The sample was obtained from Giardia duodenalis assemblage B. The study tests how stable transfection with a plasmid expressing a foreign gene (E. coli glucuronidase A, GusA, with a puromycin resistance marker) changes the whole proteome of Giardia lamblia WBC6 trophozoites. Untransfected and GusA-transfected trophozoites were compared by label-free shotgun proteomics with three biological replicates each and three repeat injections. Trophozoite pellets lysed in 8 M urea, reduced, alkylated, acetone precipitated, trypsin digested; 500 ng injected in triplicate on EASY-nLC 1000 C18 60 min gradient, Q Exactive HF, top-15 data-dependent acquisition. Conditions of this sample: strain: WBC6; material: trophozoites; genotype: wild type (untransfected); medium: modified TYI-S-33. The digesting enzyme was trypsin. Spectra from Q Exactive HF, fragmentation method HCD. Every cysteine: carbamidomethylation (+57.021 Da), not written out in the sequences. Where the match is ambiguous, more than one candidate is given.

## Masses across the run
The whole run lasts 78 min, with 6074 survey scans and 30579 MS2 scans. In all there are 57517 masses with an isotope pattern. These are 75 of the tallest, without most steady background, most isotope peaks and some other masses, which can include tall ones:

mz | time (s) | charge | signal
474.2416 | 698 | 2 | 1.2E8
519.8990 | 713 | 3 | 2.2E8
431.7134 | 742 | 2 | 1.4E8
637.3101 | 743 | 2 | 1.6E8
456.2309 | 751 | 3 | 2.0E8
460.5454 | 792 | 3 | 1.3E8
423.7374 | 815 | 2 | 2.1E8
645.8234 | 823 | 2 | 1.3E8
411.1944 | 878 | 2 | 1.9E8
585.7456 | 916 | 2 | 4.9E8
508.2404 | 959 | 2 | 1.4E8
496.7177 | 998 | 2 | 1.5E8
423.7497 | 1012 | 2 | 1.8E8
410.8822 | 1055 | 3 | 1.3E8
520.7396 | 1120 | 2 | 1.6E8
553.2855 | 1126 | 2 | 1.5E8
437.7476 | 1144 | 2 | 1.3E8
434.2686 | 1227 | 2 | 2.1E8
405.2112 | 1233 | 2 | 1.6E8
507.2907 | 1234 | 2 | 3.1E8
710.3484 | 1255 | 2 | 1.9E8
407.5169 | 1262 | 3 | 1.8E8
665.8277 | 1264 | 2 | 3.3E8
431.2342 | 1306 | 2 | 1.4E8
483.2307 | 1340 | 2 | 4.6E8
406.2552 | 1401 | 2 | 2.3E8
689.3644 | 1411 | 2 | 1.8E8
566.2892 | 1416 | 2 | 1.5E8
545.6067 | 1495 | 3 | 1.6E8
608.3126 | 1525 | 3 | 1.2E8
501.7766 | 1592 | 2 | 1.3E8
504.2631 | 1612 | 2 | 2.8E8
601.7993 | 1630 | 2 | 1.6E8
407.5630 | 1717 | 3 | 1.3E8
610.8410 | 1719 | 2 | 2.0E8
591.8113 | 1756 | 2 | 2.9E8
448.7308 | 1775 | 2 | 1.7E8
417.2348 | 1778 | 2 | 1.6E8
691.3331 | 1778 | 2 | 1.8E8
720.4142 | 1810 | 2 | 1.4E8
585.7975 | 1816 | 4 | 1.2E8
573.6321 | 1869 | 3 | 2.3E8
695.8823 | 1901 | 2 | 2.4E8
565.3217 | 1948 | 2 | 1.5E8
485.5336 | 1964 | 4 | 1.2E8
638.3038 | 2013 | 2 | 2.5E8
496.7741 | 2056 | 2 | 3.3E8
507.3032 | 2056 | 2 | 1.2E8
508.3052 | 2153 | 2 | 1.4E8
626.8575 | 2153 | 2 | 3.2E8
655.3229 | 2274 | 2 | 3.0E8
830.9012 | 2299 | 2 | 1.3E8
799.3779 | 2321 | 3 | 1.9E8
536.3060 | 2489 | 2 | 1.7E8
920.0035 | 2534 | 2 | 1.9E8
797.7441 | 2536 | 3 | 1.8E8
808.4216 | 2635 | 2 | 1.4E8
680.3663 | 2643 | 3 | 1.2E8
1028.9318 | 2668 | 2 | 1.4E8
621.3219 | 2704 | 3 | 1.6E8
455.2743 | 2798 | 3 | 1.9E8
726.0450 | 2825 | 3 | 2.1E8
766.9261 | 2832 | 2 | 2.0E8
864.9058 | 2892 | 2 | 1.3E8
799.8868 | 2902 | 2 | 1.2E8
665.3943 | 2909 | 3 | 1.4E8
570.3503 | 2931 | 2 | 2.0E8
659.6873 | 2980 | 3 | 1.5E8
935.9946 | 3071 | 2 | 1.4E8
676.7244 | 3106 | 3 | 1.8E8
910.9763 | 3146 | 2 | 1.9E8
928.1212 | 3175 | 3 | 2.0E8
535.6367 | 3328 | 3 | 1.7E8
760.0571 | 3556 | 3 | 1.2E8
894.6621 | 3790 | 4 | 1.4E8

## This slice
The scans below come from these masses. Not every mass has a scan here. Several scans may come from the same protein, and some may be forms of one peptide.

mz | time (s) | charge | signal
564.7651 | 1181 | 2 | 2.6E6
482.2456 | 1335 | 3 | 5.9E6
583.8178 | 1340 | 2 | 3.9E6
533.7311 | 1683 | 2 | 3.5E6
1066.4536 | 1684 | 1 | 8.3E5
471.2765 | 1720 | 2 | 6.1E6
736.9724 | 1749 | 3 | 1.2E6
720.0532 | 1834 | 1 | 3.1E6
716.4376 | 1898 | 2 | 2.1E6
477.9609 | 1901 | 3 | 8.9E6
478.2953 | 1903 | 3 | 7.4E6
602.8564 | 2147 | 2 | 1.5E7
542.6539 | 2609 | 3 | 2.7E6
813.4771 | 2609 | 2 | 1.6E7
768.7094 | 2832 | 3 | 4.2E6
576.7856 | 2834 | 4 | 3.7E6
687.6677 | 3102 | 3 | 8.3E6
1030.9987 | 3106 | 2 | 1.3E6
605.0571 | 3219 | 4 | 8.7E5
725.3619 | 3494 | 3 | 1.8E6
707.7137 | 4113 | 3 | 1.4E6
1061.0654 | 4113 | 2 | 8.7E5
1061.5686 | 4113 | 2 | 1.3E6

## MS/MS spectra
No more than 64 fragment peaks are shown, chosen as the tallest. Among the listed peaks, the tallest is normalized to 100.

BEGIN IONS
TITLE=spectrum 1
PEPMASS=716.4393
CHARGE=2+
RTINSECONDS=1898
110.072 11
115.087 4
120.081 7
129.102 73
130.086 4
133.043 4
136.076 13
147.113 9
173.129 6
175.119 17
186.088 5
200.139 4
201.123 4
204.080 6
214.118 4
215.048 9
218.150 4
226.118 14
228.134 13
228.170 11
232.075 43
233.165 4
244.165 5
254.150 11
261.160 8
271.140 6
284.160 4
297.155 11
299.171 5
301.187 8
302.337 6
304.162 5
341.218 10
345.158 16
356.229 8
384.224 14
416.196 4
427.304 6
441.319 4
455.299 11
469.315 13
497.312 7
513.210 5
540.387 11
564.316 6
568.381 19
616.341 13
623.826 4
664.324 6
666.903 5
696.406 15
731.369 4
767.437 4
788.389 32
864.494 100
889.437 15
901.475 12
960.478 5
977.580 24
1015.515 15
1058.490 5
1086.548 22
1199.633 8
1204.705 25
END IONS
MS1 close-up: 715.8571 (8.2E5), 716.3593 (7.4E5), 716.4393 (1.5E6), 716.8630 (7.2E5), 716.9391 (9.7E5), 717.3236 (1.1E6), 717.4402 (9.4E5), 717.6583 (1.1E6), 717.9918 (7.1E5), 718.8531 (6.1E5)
Peptide call: VKGGIIPAPNALGPK
How sure: high, 99%
Runners-up: none close
Ion assignments: y1-H2O (129.102); y1-NH3 (130.086); y1 (147.113); internal GGI (228.134); b2 (228.170); y2 (244.165); y3-NH3 (284.160); internal NAL (299.171); y3 (301.187); internal GGII (341.218); internal KGGI (356.229); y8++ (384.224); a5 (427.304); b5 (455.299); a6 (540.387); internal PAPNAL (564.316); b6 (568.381); y14++ (666.903); y7 (696.406); y8 (767.437); y9 (864.494); y10 (977.580); y13 (1204.705)
Probable co-eluting peptide: ACIANLGDQAIER [z=2] - y1 (175.119); b2 (232.075); y2 (304.162); b3 (345.158); b4 (416.196); y5 (616.341); y6 (731.369); y7 (788.389); y8 (901.475); y9 (1015.515); y10 (1086.548); y11 (1199.633)

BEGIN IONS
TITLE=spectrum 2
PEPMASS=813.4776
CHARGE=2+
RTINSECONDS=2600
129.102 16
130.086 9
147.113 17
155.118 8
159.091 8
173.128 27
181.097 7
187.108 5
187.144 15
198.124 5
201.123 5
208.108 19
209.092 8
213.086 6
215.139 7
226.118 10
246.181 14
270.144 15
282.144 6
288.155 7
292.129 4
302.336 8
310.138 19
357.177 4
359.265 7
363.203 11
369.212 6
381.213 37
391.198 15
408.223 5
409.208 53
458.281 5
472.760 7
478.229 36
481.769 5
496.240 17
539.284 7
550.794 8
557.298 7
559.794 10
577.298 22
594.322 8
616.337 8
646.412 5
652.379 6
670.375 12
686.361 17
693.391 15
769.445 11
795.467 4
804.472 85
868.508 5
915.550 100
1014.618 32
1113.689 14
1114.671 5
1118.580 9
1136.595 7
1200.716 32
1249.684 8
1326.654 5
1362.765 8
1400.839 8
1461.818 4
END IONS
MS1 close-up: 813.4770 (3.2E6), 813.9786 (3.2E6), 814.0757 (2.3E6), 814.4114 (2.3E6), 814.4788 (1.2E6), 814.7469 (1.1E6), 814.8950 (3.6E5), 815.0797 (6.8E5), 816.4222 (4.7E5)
Peptide call: QPTVSVVPTASSLLVK
How sure: high, 99%
Runners-up: none close
Ion assignments: y1-H2O (129.102); y1-NH3 (130.086); y1 (147.113); internal TV-CO (173.128); internal VS (187.108); a2 (198.124); internal TV (201.123); b2-H2O (208.108); b2-NH3 (209.092); b2 (226.118); y2 (246.181); internal PTA (270.144); internal TVS (288.155); b3-NH3 (310.138); internal PTAS (357.177); y3 (359.265); internal VPTA (369.212); b4-H2O (408.223); b4-NH3 (409.208); y9++ (458.281); b5-NH3 (496.240); b6-H2O (594.322); y6 (646.412); b7-H2O (693.391); prec-H2O++ (804.472); y9 (915.550); y10 (1014.618); y11 (1113.689); b12-H2O (1136.595); y12 (1200.716); b13-H2O (1249.684); b14-H2O (1362.765); y14 (1400.839); b15-H2O (1461.818)

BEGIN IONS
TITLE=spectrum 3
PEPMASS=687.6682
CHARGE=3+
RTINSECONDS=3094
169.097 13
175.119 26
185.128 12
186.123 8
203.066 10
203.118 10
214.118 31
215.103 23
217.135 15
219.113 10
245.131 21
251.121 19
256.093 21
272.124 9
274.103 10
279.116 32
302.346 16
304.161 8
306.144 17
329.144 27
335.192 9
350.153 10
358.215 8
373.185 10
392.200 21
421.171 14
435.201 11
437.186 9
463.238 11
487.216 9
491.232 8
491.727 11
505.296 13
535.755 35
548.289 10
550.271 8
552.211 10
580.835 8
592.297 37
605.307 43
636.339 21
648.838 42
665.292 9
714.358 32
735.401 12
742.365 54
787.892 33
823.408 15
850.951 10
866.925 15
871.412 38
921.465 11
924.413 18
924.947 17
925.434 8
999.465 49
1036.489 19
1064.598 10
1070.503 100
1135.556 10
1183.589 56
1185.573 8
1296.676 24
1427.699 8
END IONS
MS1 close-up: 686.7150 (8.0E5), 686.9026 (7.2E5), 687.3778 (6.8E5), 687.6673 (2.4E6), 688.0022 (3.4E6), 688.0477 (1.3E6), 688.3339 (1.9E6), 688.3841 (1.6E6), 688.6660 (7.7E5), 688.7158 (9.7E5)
Peptide call: GGVDSAFMLLAQEHGLMER
How sure: high, 99%
Runners-up: none close
Ion assignments: y1 (175.119); internal LA (185.128); a3 (186.123); internal DS (203.066); b3 (214.118); internal VD (215.103); internal ML-CO (217.135); internal AF (219.113); internal ML (245.131); internal FM-CO (251.121); internal DSA-H2O (256.093); internal GVD (272.124); internal DSA (274.103); internal FM (279.116); y2 (304.161); internal SAF (306.144); b4 (329.144); internal AFM (350.153); internal MLL (358.215); internal FML (392.200); internal DSAF (421.171); y3 (435.201); internal SAFM (437.186); internal AFML (463.238); b6 (487.216); y8-H2O++ (491.232); y8-NH3++ (491.727); y9++ (535.755); y4 (548.289); y10++ (592.297); y5 (605.307); y11++ (648.838); y12++ (714.358); y6 (742.365); y13++ (787.892); y14++ (823.408); y15++ (866.925); y7 (871.412); y8 (999.465); y9 (1070.503); y10 (1183.589); y11 (1296.676); y12 (1427.699)
Probable co-eluting peptide: LKVLTPFQVDDAVMAVTSK [z=3] - y3 (335.192); y5 (505.296); y6 (636.339); y7 (735.401); y9 (921.465)

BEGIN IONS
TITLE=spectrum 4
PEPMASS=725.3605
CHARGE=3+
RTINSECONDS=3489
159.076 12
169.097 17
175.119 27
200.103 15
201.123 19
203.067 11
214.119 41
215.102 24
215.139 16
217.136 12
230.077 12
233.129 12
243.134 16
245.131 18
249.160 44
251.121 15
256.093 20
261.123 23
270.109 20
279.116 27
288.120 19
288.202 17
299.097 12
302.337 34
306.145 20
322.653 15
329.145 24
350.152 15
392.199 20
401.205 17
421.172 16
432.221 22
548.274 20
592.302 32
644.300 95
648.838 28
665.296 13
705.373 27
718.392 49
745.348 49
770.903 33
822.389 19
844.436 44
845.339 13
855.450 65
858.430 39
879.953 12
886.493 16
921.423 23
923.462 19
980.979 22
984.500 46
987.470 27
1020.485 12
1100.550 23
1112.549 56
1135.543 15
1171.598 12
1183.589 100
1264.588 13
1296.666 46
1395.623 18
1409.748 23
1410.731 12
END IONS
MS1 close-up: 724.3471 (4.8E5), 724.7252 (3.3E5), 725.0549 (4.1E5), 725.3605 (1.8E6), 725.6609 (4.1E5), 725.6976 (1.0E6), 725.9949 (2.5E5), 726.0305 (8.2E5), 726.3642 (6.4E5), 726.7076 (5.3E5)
Compared with scan 3, the neutral mass is about 113.08 Da heavier. Shared peaks include that scan's b3 and b4. Shifted by that mass: that scan's y1 to 288.202 (y2 here), y5 to 718.392 (y6 here), y6 to 855.450 (y7 here), y7 to 984.500 (y8 here), y8 to 1112.549 (y9 here).
Peptide call: GGVDSAFMLLAQEHGLMERL
How sure: high, 99%
Runners-up: none close
Ion assignments: internal SA (159.076); internal AQ (200.103); internal DS (203.067); b3 (214.119); internal VD (215.102); internal ML-CO (217.136); internal ML (245.131); internal FM-CO (251.121); internal FM (279.116); y2 (288.202); internal SAF (306.145); b4 (329.145); internal AFM (350.152); internal FML (392.199); internal DSAF (421.172); y9-NH3++ (548.274); y10++ (592.302); y11++ (648.838); y12++ (705.373); y6 (718.392); y13++ (770.903); y14++ (844.436); y7 (855.450); y15++ (879.953); y16++ (923.462); y17++ (980.979); y8 (984.500); y9 (1112.549); y10 (1183.589); y11 (1296.666); y12 (1409.748)

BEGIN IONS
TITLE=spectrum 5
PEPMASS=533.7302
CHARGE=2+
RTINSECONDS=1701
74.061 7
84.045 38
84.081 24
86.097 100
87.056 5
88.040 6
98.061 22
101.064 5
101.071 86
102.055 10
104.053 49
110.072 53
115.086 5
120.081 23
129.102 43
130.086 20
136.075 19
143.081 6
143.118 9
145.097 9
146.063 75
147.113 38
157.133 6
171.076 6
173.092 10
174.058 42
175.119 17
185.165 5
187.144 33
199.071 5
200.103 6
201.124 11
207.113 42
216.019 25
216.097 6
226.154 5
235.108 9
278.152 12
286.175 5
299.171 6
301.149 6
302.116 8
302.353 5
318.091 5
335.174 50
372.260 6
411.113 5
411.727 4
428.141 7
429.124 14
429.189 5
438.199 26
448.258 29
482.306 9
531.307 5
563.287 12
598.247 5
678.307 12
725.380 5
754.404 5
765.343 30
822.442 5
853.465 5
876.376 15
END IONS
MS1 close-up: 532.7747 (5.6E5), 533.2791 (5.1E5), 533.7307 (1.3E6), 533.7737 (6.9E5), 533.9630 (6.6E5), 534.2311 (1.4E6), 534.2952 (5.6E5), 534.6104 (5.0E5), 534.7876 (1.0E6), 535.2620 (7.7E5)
Peptide call: [Acetyl]-MQSDDIGMK
How sure: high, 99%
Runners-up: none close
Ion assignments: Q-NH3 immonium (84.045); K-NH3 immonium (84.081); L/I immonium (86.097); D immonium (88.040); Q immonium (101.071); M immonium (104.053); y1-H2O (129.102); y1-NH3 (130.086); a1 (146.063); y1 (147.113); b1 (174.058); internal QS (216.097); y2 (278.152); b2 (302.116); internal SDD (318.091); y3 (335.174); y8-H2O++ (438.199); y4 (448.258); y5 (563.287); y6 (678.307); y7 (765.343); y8-NH3 (876.376)

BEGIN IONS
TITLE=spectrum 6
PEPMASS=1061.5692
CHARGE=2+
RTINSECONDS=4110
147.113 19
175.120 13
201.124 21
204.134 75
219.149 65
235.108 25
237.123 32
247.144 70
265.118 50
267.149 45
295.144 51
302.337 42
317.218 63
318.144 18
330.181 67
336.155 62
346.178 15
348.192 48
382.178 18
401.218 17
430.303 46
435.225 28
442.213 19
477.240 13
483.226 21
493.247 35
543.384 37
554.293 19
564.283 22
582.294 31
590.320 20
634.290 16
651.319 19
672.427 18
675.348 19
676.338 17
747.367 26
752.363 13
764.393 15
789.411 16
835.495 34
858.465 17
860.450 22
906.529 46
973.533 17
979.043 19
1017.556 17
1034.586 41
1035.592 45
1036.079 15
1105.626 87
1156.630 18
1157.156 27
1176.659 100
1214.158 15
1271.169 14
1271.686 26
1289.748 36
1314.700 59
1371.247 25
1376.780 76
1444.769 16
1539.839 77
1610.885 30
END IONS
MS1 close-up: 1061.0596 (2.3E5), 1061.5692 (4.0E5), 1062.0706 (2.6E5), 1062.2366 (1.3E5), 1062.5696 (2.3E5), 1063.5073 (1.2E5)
Peptide call: FVTYAYSLAAQAYELLLGK isolated at M+1
How sure: high, 99%
Runners-up: none close
Ion assignments: y1 (147.113); internal VT (201.124); y2 (204.134); a2 (219.149); internal YA (235.108); internal TY-CO (237.123); b2 (247.144); internal TY (265.118); y3 (317.218); internal TYA-H2O (318.144); b3-H2O (330.181); internal TYA (336.155); b3 (348.192); y4 (430.303); internal VTYA (435.225); b4-H2O (493.247); y5 (543.384); a5 (554.293); b5-H2O (564.283); b5 (582.294); y6 (672.427); y7 (835.495); y8 (906.529); y9-NH3 (1017.556); y9 (1034.586); y9 M+1 (1035.592); y10 (1105.626); y11 (1176.659); y12 (1289.748); y13 (1376.780); y14 (1539.839); y15 (1610.885)

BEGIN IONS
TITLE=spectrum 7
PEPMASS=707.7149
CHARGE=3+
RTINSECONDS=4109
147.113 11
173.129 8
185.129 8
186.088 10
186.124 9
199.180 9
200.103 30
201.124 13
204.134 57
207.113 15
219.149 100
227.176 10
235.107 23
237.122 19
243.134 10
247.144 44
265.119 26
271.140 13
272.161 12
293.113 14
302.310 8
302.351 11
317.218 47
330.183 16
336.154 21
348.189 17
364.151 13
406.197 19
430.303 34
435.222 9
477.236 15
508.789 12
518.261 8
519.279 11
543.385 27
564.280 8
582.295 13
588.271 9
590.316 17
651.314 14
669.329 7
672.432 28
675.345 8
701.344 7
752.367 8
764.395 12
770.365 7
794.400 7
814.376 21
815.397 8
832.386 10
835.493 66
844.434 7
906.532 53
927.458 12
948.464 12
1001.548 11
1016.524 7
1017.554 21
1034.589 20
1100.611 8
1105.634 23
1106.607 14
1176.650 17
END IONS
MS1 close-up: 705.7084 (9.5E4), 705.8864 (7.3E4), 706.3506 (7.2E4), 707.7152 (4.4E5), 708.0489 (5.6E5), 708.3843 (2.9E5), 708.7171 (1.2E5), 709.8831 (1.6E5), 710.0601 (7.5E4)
Peptide call: FVTYAYSLAAQAYELLLGK
How sure: high, 99%
Runners-up: none close
Ion assignments: y1 (147.113); internal VT-CO (173.129); internal LA (185.129); y2-H2O (186.124); internal LL-CO (199.180); internal AQ (200.103); internal VT (201.124); y2 (204.134); internal YA-CO (207.113); a2 (219.149); internal LL (227.176); internal YA (235.107); internal TY-CO (237.122); internal EL (243.134); b2 (247.144); internal TY (265.119); internal AAQ (271.140); internal SLA (272.161); internal YE (293.113); y3 (317.218); b3-H2O (330.183); internal TYA (336.154); b3 (348.189); internal AYE (364.151); internal YEL (406.197); y4 (430.303); internal VTYA (435.222); internal AYEL (477.236); y9-H2O++ (508.789); internal YELL (519.279); y5 (543.385); b5-H2O (564.280); b5 (582.295); y6 (672.432); b7-H2O (814.376); b7 (832.386); y7 (835.493); y8 (906.532); b8-H2O (927.458); b9 (1016.524); y9-NH3 (1017.554); y9 (1034.589); y10 (1105.634); y11 (1176.650)

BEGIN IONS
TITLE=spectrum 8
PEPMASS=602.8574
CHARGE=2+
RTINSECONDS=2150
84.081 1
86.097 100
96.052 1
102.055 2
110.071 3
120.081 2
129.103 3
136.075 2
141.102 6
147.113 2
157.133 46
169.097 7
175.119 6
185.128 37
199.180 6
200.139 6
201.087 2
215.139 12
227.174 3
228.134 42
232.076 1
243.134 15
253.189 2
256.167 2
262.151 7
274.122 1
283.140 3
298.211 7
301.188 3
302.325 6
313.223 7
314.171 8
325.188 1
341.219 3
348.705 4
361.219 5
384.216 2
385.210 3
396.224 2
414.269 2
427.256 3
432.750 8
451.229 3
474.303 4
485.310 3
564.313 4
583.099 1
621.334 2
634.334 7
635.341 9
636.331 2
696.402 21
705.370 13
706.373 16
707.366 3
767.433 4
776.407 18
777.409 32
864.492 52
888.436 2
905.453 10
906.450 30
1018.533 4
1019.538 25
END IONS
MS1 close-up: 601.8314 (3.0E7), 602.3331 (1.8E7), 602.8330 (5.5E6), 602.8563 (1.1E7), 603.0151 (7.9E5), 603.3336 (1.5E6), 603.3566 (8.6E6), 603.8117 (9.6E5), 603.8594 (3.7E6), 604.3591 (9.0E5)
Relative to scan 1, this peptide measures about 227.16 Da lighter. Shared peaks include that scan's y1, y3, y7, y8 and y9. Shifted by that mass: scan 1's b5 to 228.134 (b3 here), b6 to 341.219 (b4 here).
Peptide call: GGIIPAPNALGPK
How sure: high, 99%
Runners-up: none close
Ion assignments: K-NH3 immonium (84.081); L/I immonium (86.097); y1-H2O (129.103); y1 (147.113); a3 (200.139); b3 (228.134); internal APN (283.140); y3 (301.188); a4 (313.223); b4 (341.219); y7++ (348.705); internal PNAL (396.224); y4 (414.269); y9++ (432.750); internal PAPNA (451.229); y5 (485.310); internal PAPNAL (564.313); y7 (696.402); y8 (767.433); y9 (864.492)
Probable co-eluting peptide: AILEAACIVSR [z=2] - y1 (175.119); b2 (185.128); y2 (262.151); b3 (298.211); y3 (361.219); b4 (427.256); y4 (474.303); y5 (634.334); y6 (705.370); y7 (776.407); y8 (905.453); y9 (1018.533)

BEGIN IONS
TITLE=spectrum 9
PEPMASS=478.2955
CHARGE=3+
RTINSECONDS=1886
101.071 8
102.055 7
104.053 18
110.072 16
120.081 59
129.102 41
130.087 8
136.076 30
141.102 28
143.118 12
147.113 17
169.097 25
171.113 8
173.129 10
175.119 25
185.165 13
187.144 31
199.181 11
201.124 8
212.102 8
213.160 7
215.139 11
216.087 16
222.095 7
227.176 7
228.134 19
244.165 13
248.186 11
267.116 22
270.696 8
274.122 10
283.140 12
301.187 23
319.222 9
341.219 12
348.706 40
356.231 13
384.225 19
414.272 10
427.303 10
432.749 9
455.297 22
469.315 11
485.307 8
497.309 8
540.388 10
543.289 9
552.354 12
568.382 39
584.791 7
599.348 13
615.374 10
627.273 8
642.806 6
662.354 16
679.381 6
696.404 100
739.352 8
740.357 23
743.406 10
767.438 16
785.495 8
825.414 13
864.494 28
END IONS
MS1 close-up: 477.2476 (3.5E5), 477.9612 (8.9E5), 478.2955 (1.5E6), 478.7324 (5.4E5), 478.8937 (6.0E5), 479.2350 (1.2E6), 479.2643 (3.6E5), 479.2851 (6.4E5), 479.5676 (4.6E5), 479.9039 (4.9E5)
Peptide call: VKGGIIPAPNALGPK isolated at M+1
How sure: high, 99%
Runners-up: none close
Ion assignments: y1-H2O (129.102); y1-NH3 (130.087); y1 (147.113); internal GGI (228.134); y2 (244.165); internal APN (283.140); y3 (301.187); internal GGII (341.219); y7++ (348.706); internal KGGI (356.231); y8++ (384.225); y4 (414.272); a5 (427.303); y9++ (432.749); b5 (455.297); y5 (485.307); a6 (540.388); b6 (568.382); y6 (599.348); y7-NH3 (679.381); y7 (696.404); y8 (767.438); y9 (864.494)

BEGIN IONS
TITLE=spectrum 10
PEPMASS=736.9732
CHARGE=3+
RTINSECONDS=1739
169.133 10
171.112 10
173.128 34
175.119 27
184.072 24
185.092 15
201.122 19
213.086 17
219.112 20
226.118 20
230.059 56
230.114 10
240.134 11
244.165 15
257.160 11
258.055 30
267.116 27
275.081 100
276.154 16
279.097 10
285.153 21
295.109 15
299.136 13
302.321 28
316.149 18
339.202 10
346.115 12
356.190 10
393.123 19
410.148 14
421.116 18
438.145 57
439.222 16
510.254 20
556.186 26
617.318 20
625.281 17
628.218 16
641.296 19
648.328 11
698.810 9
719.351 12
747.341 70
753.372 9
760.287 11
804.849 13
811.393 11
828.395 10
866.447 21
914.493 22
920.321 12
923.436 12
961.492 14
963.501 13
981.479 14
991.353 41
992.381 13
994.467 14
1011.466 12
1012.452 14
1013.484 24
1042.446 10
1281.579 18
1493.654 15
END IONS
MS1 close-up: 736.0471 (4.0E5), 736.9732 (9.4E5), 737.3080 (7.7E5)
Peptide call: CNYYDPDGNEDLKDAYEK
How sure: high, 99%
Runners-up: none close
Ion assignments: b2-NH3 (258.055); b2 (275.081); y2 (276.154); a3 (410.148); b3-NH3 (421.116); b3 (438.145); y3 (439.222); y4 (510.254); y5 (625.281); internal PDGNED (628.218); y11++ (641.296); y12++ (698.810); y13++ (747.341); y6 (753.372); y14++ (804.849); y7 (866.447); y8 (981.479); y11 (1281.579); y13 (1493.654)

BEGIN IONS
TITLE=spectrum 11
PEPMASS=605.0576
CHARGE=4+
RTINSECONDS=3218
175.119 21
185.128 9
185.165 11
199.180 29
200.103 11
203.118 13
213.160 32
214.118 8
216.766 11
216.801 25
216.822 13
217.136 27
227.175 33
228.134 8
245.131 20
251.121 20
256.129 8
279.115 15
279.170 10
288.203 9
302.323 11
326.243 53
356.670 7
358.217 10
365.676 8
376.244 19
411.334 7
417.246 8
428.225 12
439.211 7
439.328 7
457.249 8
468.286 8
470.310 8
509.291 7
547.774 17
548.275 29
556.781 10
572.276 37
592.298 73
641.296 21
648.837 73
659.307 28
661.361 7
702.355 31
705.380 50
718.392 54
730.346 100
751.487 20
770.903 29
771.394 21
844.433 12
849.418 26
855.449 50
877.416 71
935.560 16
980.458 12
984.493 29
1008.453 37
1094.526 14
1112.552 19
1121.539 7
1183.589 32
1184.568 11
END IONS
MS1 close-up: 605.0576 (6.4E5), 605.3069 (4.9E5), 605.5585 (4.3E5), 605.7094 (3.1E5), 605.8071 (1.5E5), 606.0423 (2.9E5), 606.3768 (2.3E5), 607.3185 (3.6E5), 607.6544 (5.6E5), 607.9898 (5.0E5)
Compared with scan 4, the neutral mass is about 243.14 Da heavier. Shared peaks include scan 4's y8, y9, y10, y10++, y11++, y12++, y13++ and y14++. Shifted by that mass: scan 4's b3 to 457.249 (b5 here), b4 to 572.276 (b6 here).
Peptide call: SRGGVDSAFMLLAQEHGLMERL
How sure: high, 99%
Runners-up: none close
Ion assignments: internal LA (185.128); internal LL-CO (199.180); internal AQ (200.103); internal GGV (214.118); internal ML-CO (217.136); internal LL (227.175); internal ML (245.131); internal FM-CO (251.121); internal FM (279.115); y2 (288.203); b8-H2O++ (356.670); internal MLL (358.217); b8++ (365.676); y3 (417.246); y7++ (428.225); b9++ (439.211); b5 (457.249); y9-H2O++ (547.774); y9++ (556.781); b6 (572.276); y10++ (592.298); b7-H2O (641.296); y11++ (648.837); b7 (659.307); y5 (661.361); a8 (702.355); y12++ (705.380); y6 (718.392); b8 (730.346); y13++ (770.903); y14++ (844.433); a9 (849.418); y7 (855.449); b9 (877.416); a10 (980.458); y8 (984.493); b10 (1008.453); y9-H2O (1094.526); y9 (1112.552); b11 (1121.539); y10 (1183.589)

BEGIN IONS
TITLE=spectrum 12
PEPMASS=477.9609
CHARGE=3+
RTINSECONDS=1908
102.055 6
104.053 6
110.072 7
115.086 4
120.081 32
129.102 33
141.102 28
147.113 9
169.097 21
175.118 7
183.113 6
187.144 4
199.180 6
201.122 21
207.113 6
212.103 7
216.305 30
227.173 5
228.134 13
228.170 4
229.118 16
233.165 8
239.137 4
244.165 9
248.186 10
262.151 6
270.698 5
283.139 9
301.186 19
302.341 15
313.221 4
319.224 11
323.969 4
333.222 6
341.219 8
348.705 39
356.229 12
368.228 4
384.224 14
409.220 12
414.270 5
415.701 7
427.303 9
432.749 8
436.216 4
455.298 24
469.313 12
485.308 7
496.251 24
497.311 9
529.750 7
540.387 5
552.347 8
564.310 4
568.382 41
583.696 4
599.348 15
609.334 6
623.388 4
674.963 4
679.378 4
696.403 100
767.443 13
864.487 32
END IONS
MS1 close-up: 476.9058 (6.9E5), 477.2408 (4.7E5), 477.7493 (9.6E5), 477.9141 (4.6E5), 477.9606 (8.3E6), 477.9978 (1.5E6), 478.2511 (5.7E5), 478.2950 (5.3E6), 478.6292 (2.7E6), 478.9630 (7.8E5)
The same neutral mass as scan 1, in a different charge state and at about the same time. Shared peaks include that scan's b6, y1, y2, y3, y7, y8, y8++ and y9.
Peptide call: VKGGIIPAPNALGPK
How sure: high, 99%
Runners-up: none close
Ion assignments: y1-H2O (129.102); internal PA-CO (141.102); y1 (147.113); internal PA (169.097); internal II-CO (199.180); internal PN (212.103); internal II (227.173); internal GGI (228.134); b2 (228.170); y2 (244.165); internal APN (283.139); y3 (301.186); b7++ (333.222); internal GGII (341.219); y7++ (348.705); internal KGGI (356.229); y8++ (384.224); y4 (414.270); a5 (427.303); y9++ (432.749); b5 (455.298); y5 (485.308); a6 (540.387); internal PAPNAL (564.310); b6 (568.382); y6 (599.348); y7-NH3 (679.378); y7 (696.403); y8 (767.443); y9 (864.487)

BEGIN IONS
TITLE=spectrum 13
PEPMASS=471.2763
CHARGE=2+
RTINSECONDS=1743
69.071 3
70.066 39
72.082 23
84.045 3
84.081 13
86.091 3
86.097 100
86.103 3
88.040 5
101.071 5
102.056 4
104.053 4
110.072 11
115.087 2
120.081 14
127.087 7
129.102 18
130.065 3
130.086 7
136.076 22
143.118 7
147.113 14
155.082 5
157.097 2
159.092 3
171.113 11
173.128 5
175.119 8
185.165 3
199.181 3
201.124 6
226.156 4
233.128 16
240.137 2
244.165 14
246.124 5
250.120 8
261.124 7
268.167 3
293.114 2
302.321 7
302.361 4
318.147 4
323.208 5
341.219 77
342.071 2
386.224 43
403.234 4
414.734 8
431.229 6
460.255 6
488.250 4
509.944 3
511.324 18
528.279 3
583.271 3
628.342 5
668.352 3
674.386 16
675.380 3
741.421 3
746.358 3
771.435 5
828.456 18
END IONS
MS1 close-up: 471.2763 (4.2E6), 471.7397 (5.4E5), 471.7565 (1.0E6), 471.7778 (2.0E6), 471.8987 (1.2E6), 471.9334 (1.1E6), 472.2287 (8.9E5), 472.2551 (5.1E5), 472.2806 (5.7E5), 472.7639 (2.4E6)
Peptide call: IGPYGLPPK
How sure: high, 99%
Runners-up: none close
Ion assignments: P immonium (70.066); K-NH3 immonium (84.081); L/I immonium (86.097); internal GP-CO (127.087); y1-H2O (129.102); y1-NH3 (130.086); Y immonium (136.076); a2 (143.118); y1 (147.113); internal GP (155.082); b2 (171.113); y2-H2O (226.156); internal PY-CO (233.128); y2 (244.165); internal PY (261.124); b3 (268.167); internal GPY (318.147); y3-H2O (323.208); y3 (341.219); y7++ (386.224); a4 (403.234); y8++ (414.734); b4 (431.229); a5 (460.255); b5 (488.250); y5 (511.324); internal PYGLP (528.279); y6 (674.386); y7 (771.435); y8 (828.456)

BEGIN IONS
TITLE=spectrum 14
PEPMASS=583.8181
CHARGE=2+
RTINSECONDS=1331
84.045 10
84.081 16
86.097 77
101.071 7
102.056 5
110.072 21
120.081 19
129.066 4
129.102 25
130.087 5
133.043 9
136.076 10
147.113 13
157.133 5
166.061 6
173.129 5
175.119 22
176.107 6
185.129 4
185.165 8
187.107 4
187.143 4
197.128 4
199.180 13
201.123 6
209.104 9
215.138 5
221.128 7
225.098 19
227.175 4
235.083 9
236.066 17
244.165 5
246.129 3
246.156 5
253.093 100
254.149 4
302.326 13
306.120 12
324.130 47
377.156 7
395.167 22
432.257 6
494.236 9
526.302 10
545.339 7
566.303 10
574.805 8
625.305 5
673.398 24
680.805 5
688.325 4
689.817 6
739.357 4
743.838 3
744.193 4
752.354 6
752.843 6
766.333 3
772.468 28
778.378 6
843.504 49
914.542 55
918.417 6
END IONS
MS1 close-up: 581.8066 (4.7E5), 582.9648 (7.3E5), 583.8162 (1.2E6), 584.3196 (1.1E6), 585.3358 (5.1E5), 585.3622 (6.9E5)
Peptide call: DHAAVQLSVAR
How sure: high, 99%
Runners-up: none close
Ion assignments: Q-NH3 immonium (84.045); L/I immonium (86.097); Q immonium (101.071); H immonium (110.072); internal LS-CO (173.129); y1 (175.119); internal SV (187.107); internal LS (201.123); internal HA (209.104); a2 (225.098); b2-H2O (235.083); y2 (246.156); b2 (253.093); b3-H2O (306.120); b3 (324.130); b4-H2O (377.156); b4 (395.167); y4 (432.257); b5 (494.236); y10++ (526.302); y5 (545.339); y6 (673.398); y7 (772.468); y8 (843.504); y9 (914.542)

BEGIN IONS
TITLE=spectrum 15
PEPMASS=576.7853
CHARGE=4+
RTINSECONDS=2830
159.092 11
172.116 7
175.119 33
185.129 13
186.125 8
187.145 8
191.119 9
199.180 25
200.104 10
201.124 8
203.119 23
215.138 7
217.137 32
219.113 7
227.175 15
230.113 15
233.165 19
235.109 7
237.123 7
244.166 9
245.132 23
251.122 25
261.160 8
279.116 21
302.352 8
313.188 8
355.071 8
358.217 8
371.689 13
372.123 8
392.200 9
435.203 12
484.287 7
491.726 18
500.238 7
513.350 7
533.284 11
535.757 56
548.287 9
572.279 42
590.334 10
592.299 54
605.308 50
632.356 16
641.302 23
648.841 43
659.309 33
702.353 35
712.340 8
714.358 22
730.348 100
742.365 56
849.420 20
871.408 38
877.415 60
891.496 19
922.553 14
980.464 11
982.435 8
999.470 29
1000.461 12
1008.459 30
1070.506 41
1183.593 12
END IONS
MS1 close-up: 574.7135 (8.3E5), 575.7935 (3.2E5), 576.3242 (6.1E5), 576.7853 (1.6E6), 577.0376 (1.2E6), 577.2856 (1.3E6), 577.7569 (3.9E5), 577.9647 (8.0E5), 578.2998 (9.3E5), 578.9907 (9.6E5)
Relative to scan 11, the neutral mass is about 113.09 Da lighter. Recurring here: that scan's b6, b7, b8, b9 and b10. Shifted by that mass, divided by the ion's charge: that scan's y2 to 175.119 (y1 here), y6 to 605.308 (y5 here), y7 to 742.365 (y6 here), y7++ to 371.689 (y6++ here), y8 to 871.408 (y7 here).
Peptide call: SRGGVDSAFMLLAQEHGLMER
How sure: high, 99%
Runners-up: none close
Ion assignments: y1 (175.119); internal LA (185.129); internal AF-CO (191.119); internal LL-CO (199.180); internal AQ (200.104); internal ML-CO (217.137); internal AF (219.113); internal LL (227.175); internal ML (245.132); internal FM-CO (251.122); internal FM (279.116); internal LAQ (313.188); internal MLL (358.217); y6++ (371.689); internal FML (392.200); y3 (435.203); y8-NH3++ (491.726); y8++ (500.238); y9++ (535.757); y4 (548.287); b6 (572.279); y10++ (592.299); y5 (605.308); b7-H2O (641.302); y11++ (648.841); b7 (659.309); a8 (702.353); b8-H2O (712.340); y12++ (714.358); b8 (730.348); y6 (742.365); a9 (849.420); y7 (871.408); b9 (877.415); a10 (980.464); y8-NH3 (982.435); y8 (999.470); b10 (1008.459); y9 (1070.506); y10 (1183.593)

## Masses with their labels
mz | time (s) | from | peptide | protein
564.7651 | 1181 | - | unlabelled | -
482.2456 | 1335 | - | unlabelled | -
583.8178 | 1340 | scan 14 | DHAAVQLSVAR | 40S ribosomal protein S21 (A0A132P092)
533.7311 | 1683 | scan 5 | [Acetyl]-MQSDDIGMK | 40S ribosomal protein S21 (A0A132P092)
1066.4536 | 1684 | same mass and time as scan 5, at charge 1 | [Acetyl]-MQSDDIGMK | 40S ribosomal protein S21 (A0A132P092)
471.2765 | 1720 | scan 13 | IGPYGLPPK | LSU ribosomal protein L11P/L12 (A0A132NP96)
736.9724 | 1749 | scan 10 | CNYYDPDGNEDLKDAYEK | -
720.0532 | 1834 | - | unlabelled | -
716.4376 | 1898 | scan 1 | VKGGIIPAPNALGPK | LSU ribosomal protein L11P/L12 (A0A132NP96)
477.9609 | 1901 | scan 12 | VKGGIIPAPNALGPK | LSU ribosomal protein L11P/L12 (A0A132NP96)
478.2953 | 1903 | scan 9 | VKGGIIPAPNALGPK isolated at M+1 | LSU ribosomal protein L11P/L12 (A0A132NP96)
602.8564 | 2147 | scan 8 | GGIIPAPNALGPK | LSU ribosomal protein L11P/L12 (A0A132NP96)
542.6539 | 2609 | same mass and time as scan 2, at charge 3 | QPTVSVVPTASSLLVK | LSU ribosomal protein L11P/L12 (A0A132NP96)
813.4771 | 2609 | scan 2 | QPTVSVVPTASSLLVK | LSU ribosomal protein L11P/L12 (A0A132NP96)
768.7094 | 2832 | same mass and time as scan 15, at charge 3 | SRGGVDSAFMLLAQEHGLMER | 40S ribosomal protein S21 (A0A132P092)
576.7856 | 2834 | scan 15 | SRGGVDSAFMLLAQEHGLMER | 40S ribosomal protein S21 (A0A132P092)
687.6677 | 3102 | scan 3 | GGVDSAFMLLAQEHGLMER | 40S ribosomal protein S21 (A0A132P092)
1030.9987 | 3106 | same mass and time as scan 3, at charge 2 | GGVDSAFMLLAQEHGLMER | 40S ribosomal protein S21 (A0A132P092)
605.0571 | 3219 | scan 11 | SRGGVDSAFMLLAQEHGLMERL | 40S ribosomal protein S21 (A0A132P092)
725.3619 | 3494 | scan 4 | GGVDSAFMLLAQEHGLMERL | 40S ribosomal protein S21 (A0A132P092)
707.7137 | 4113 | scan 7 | FVTYAYSLAAQAYELLLGK | -
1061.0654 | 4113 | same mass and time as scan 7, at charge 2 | FVTYAYSLAAQAYELLLGK | -
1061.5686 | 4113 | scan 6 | FVTYAYSLAAQAYELLLGK isolated at M+1 | -

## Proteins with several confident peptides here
- Scans 1, 2, 8, 9, 12 and 13: 4 peptides of LSU ribosomal protein L11P/L12 (QR46_4108, A0A132NP96). These scans cover residues 17-40 and 68-83 of its 182 residues.
- Scans 3, 4, 5, 11, 14 and 15: 6 peptides of 40S ribosomal protein S21 (QR46_0206, A0A132P092). These scans cover residues 1-9, 35-45 and 68-89 of its 89 residues.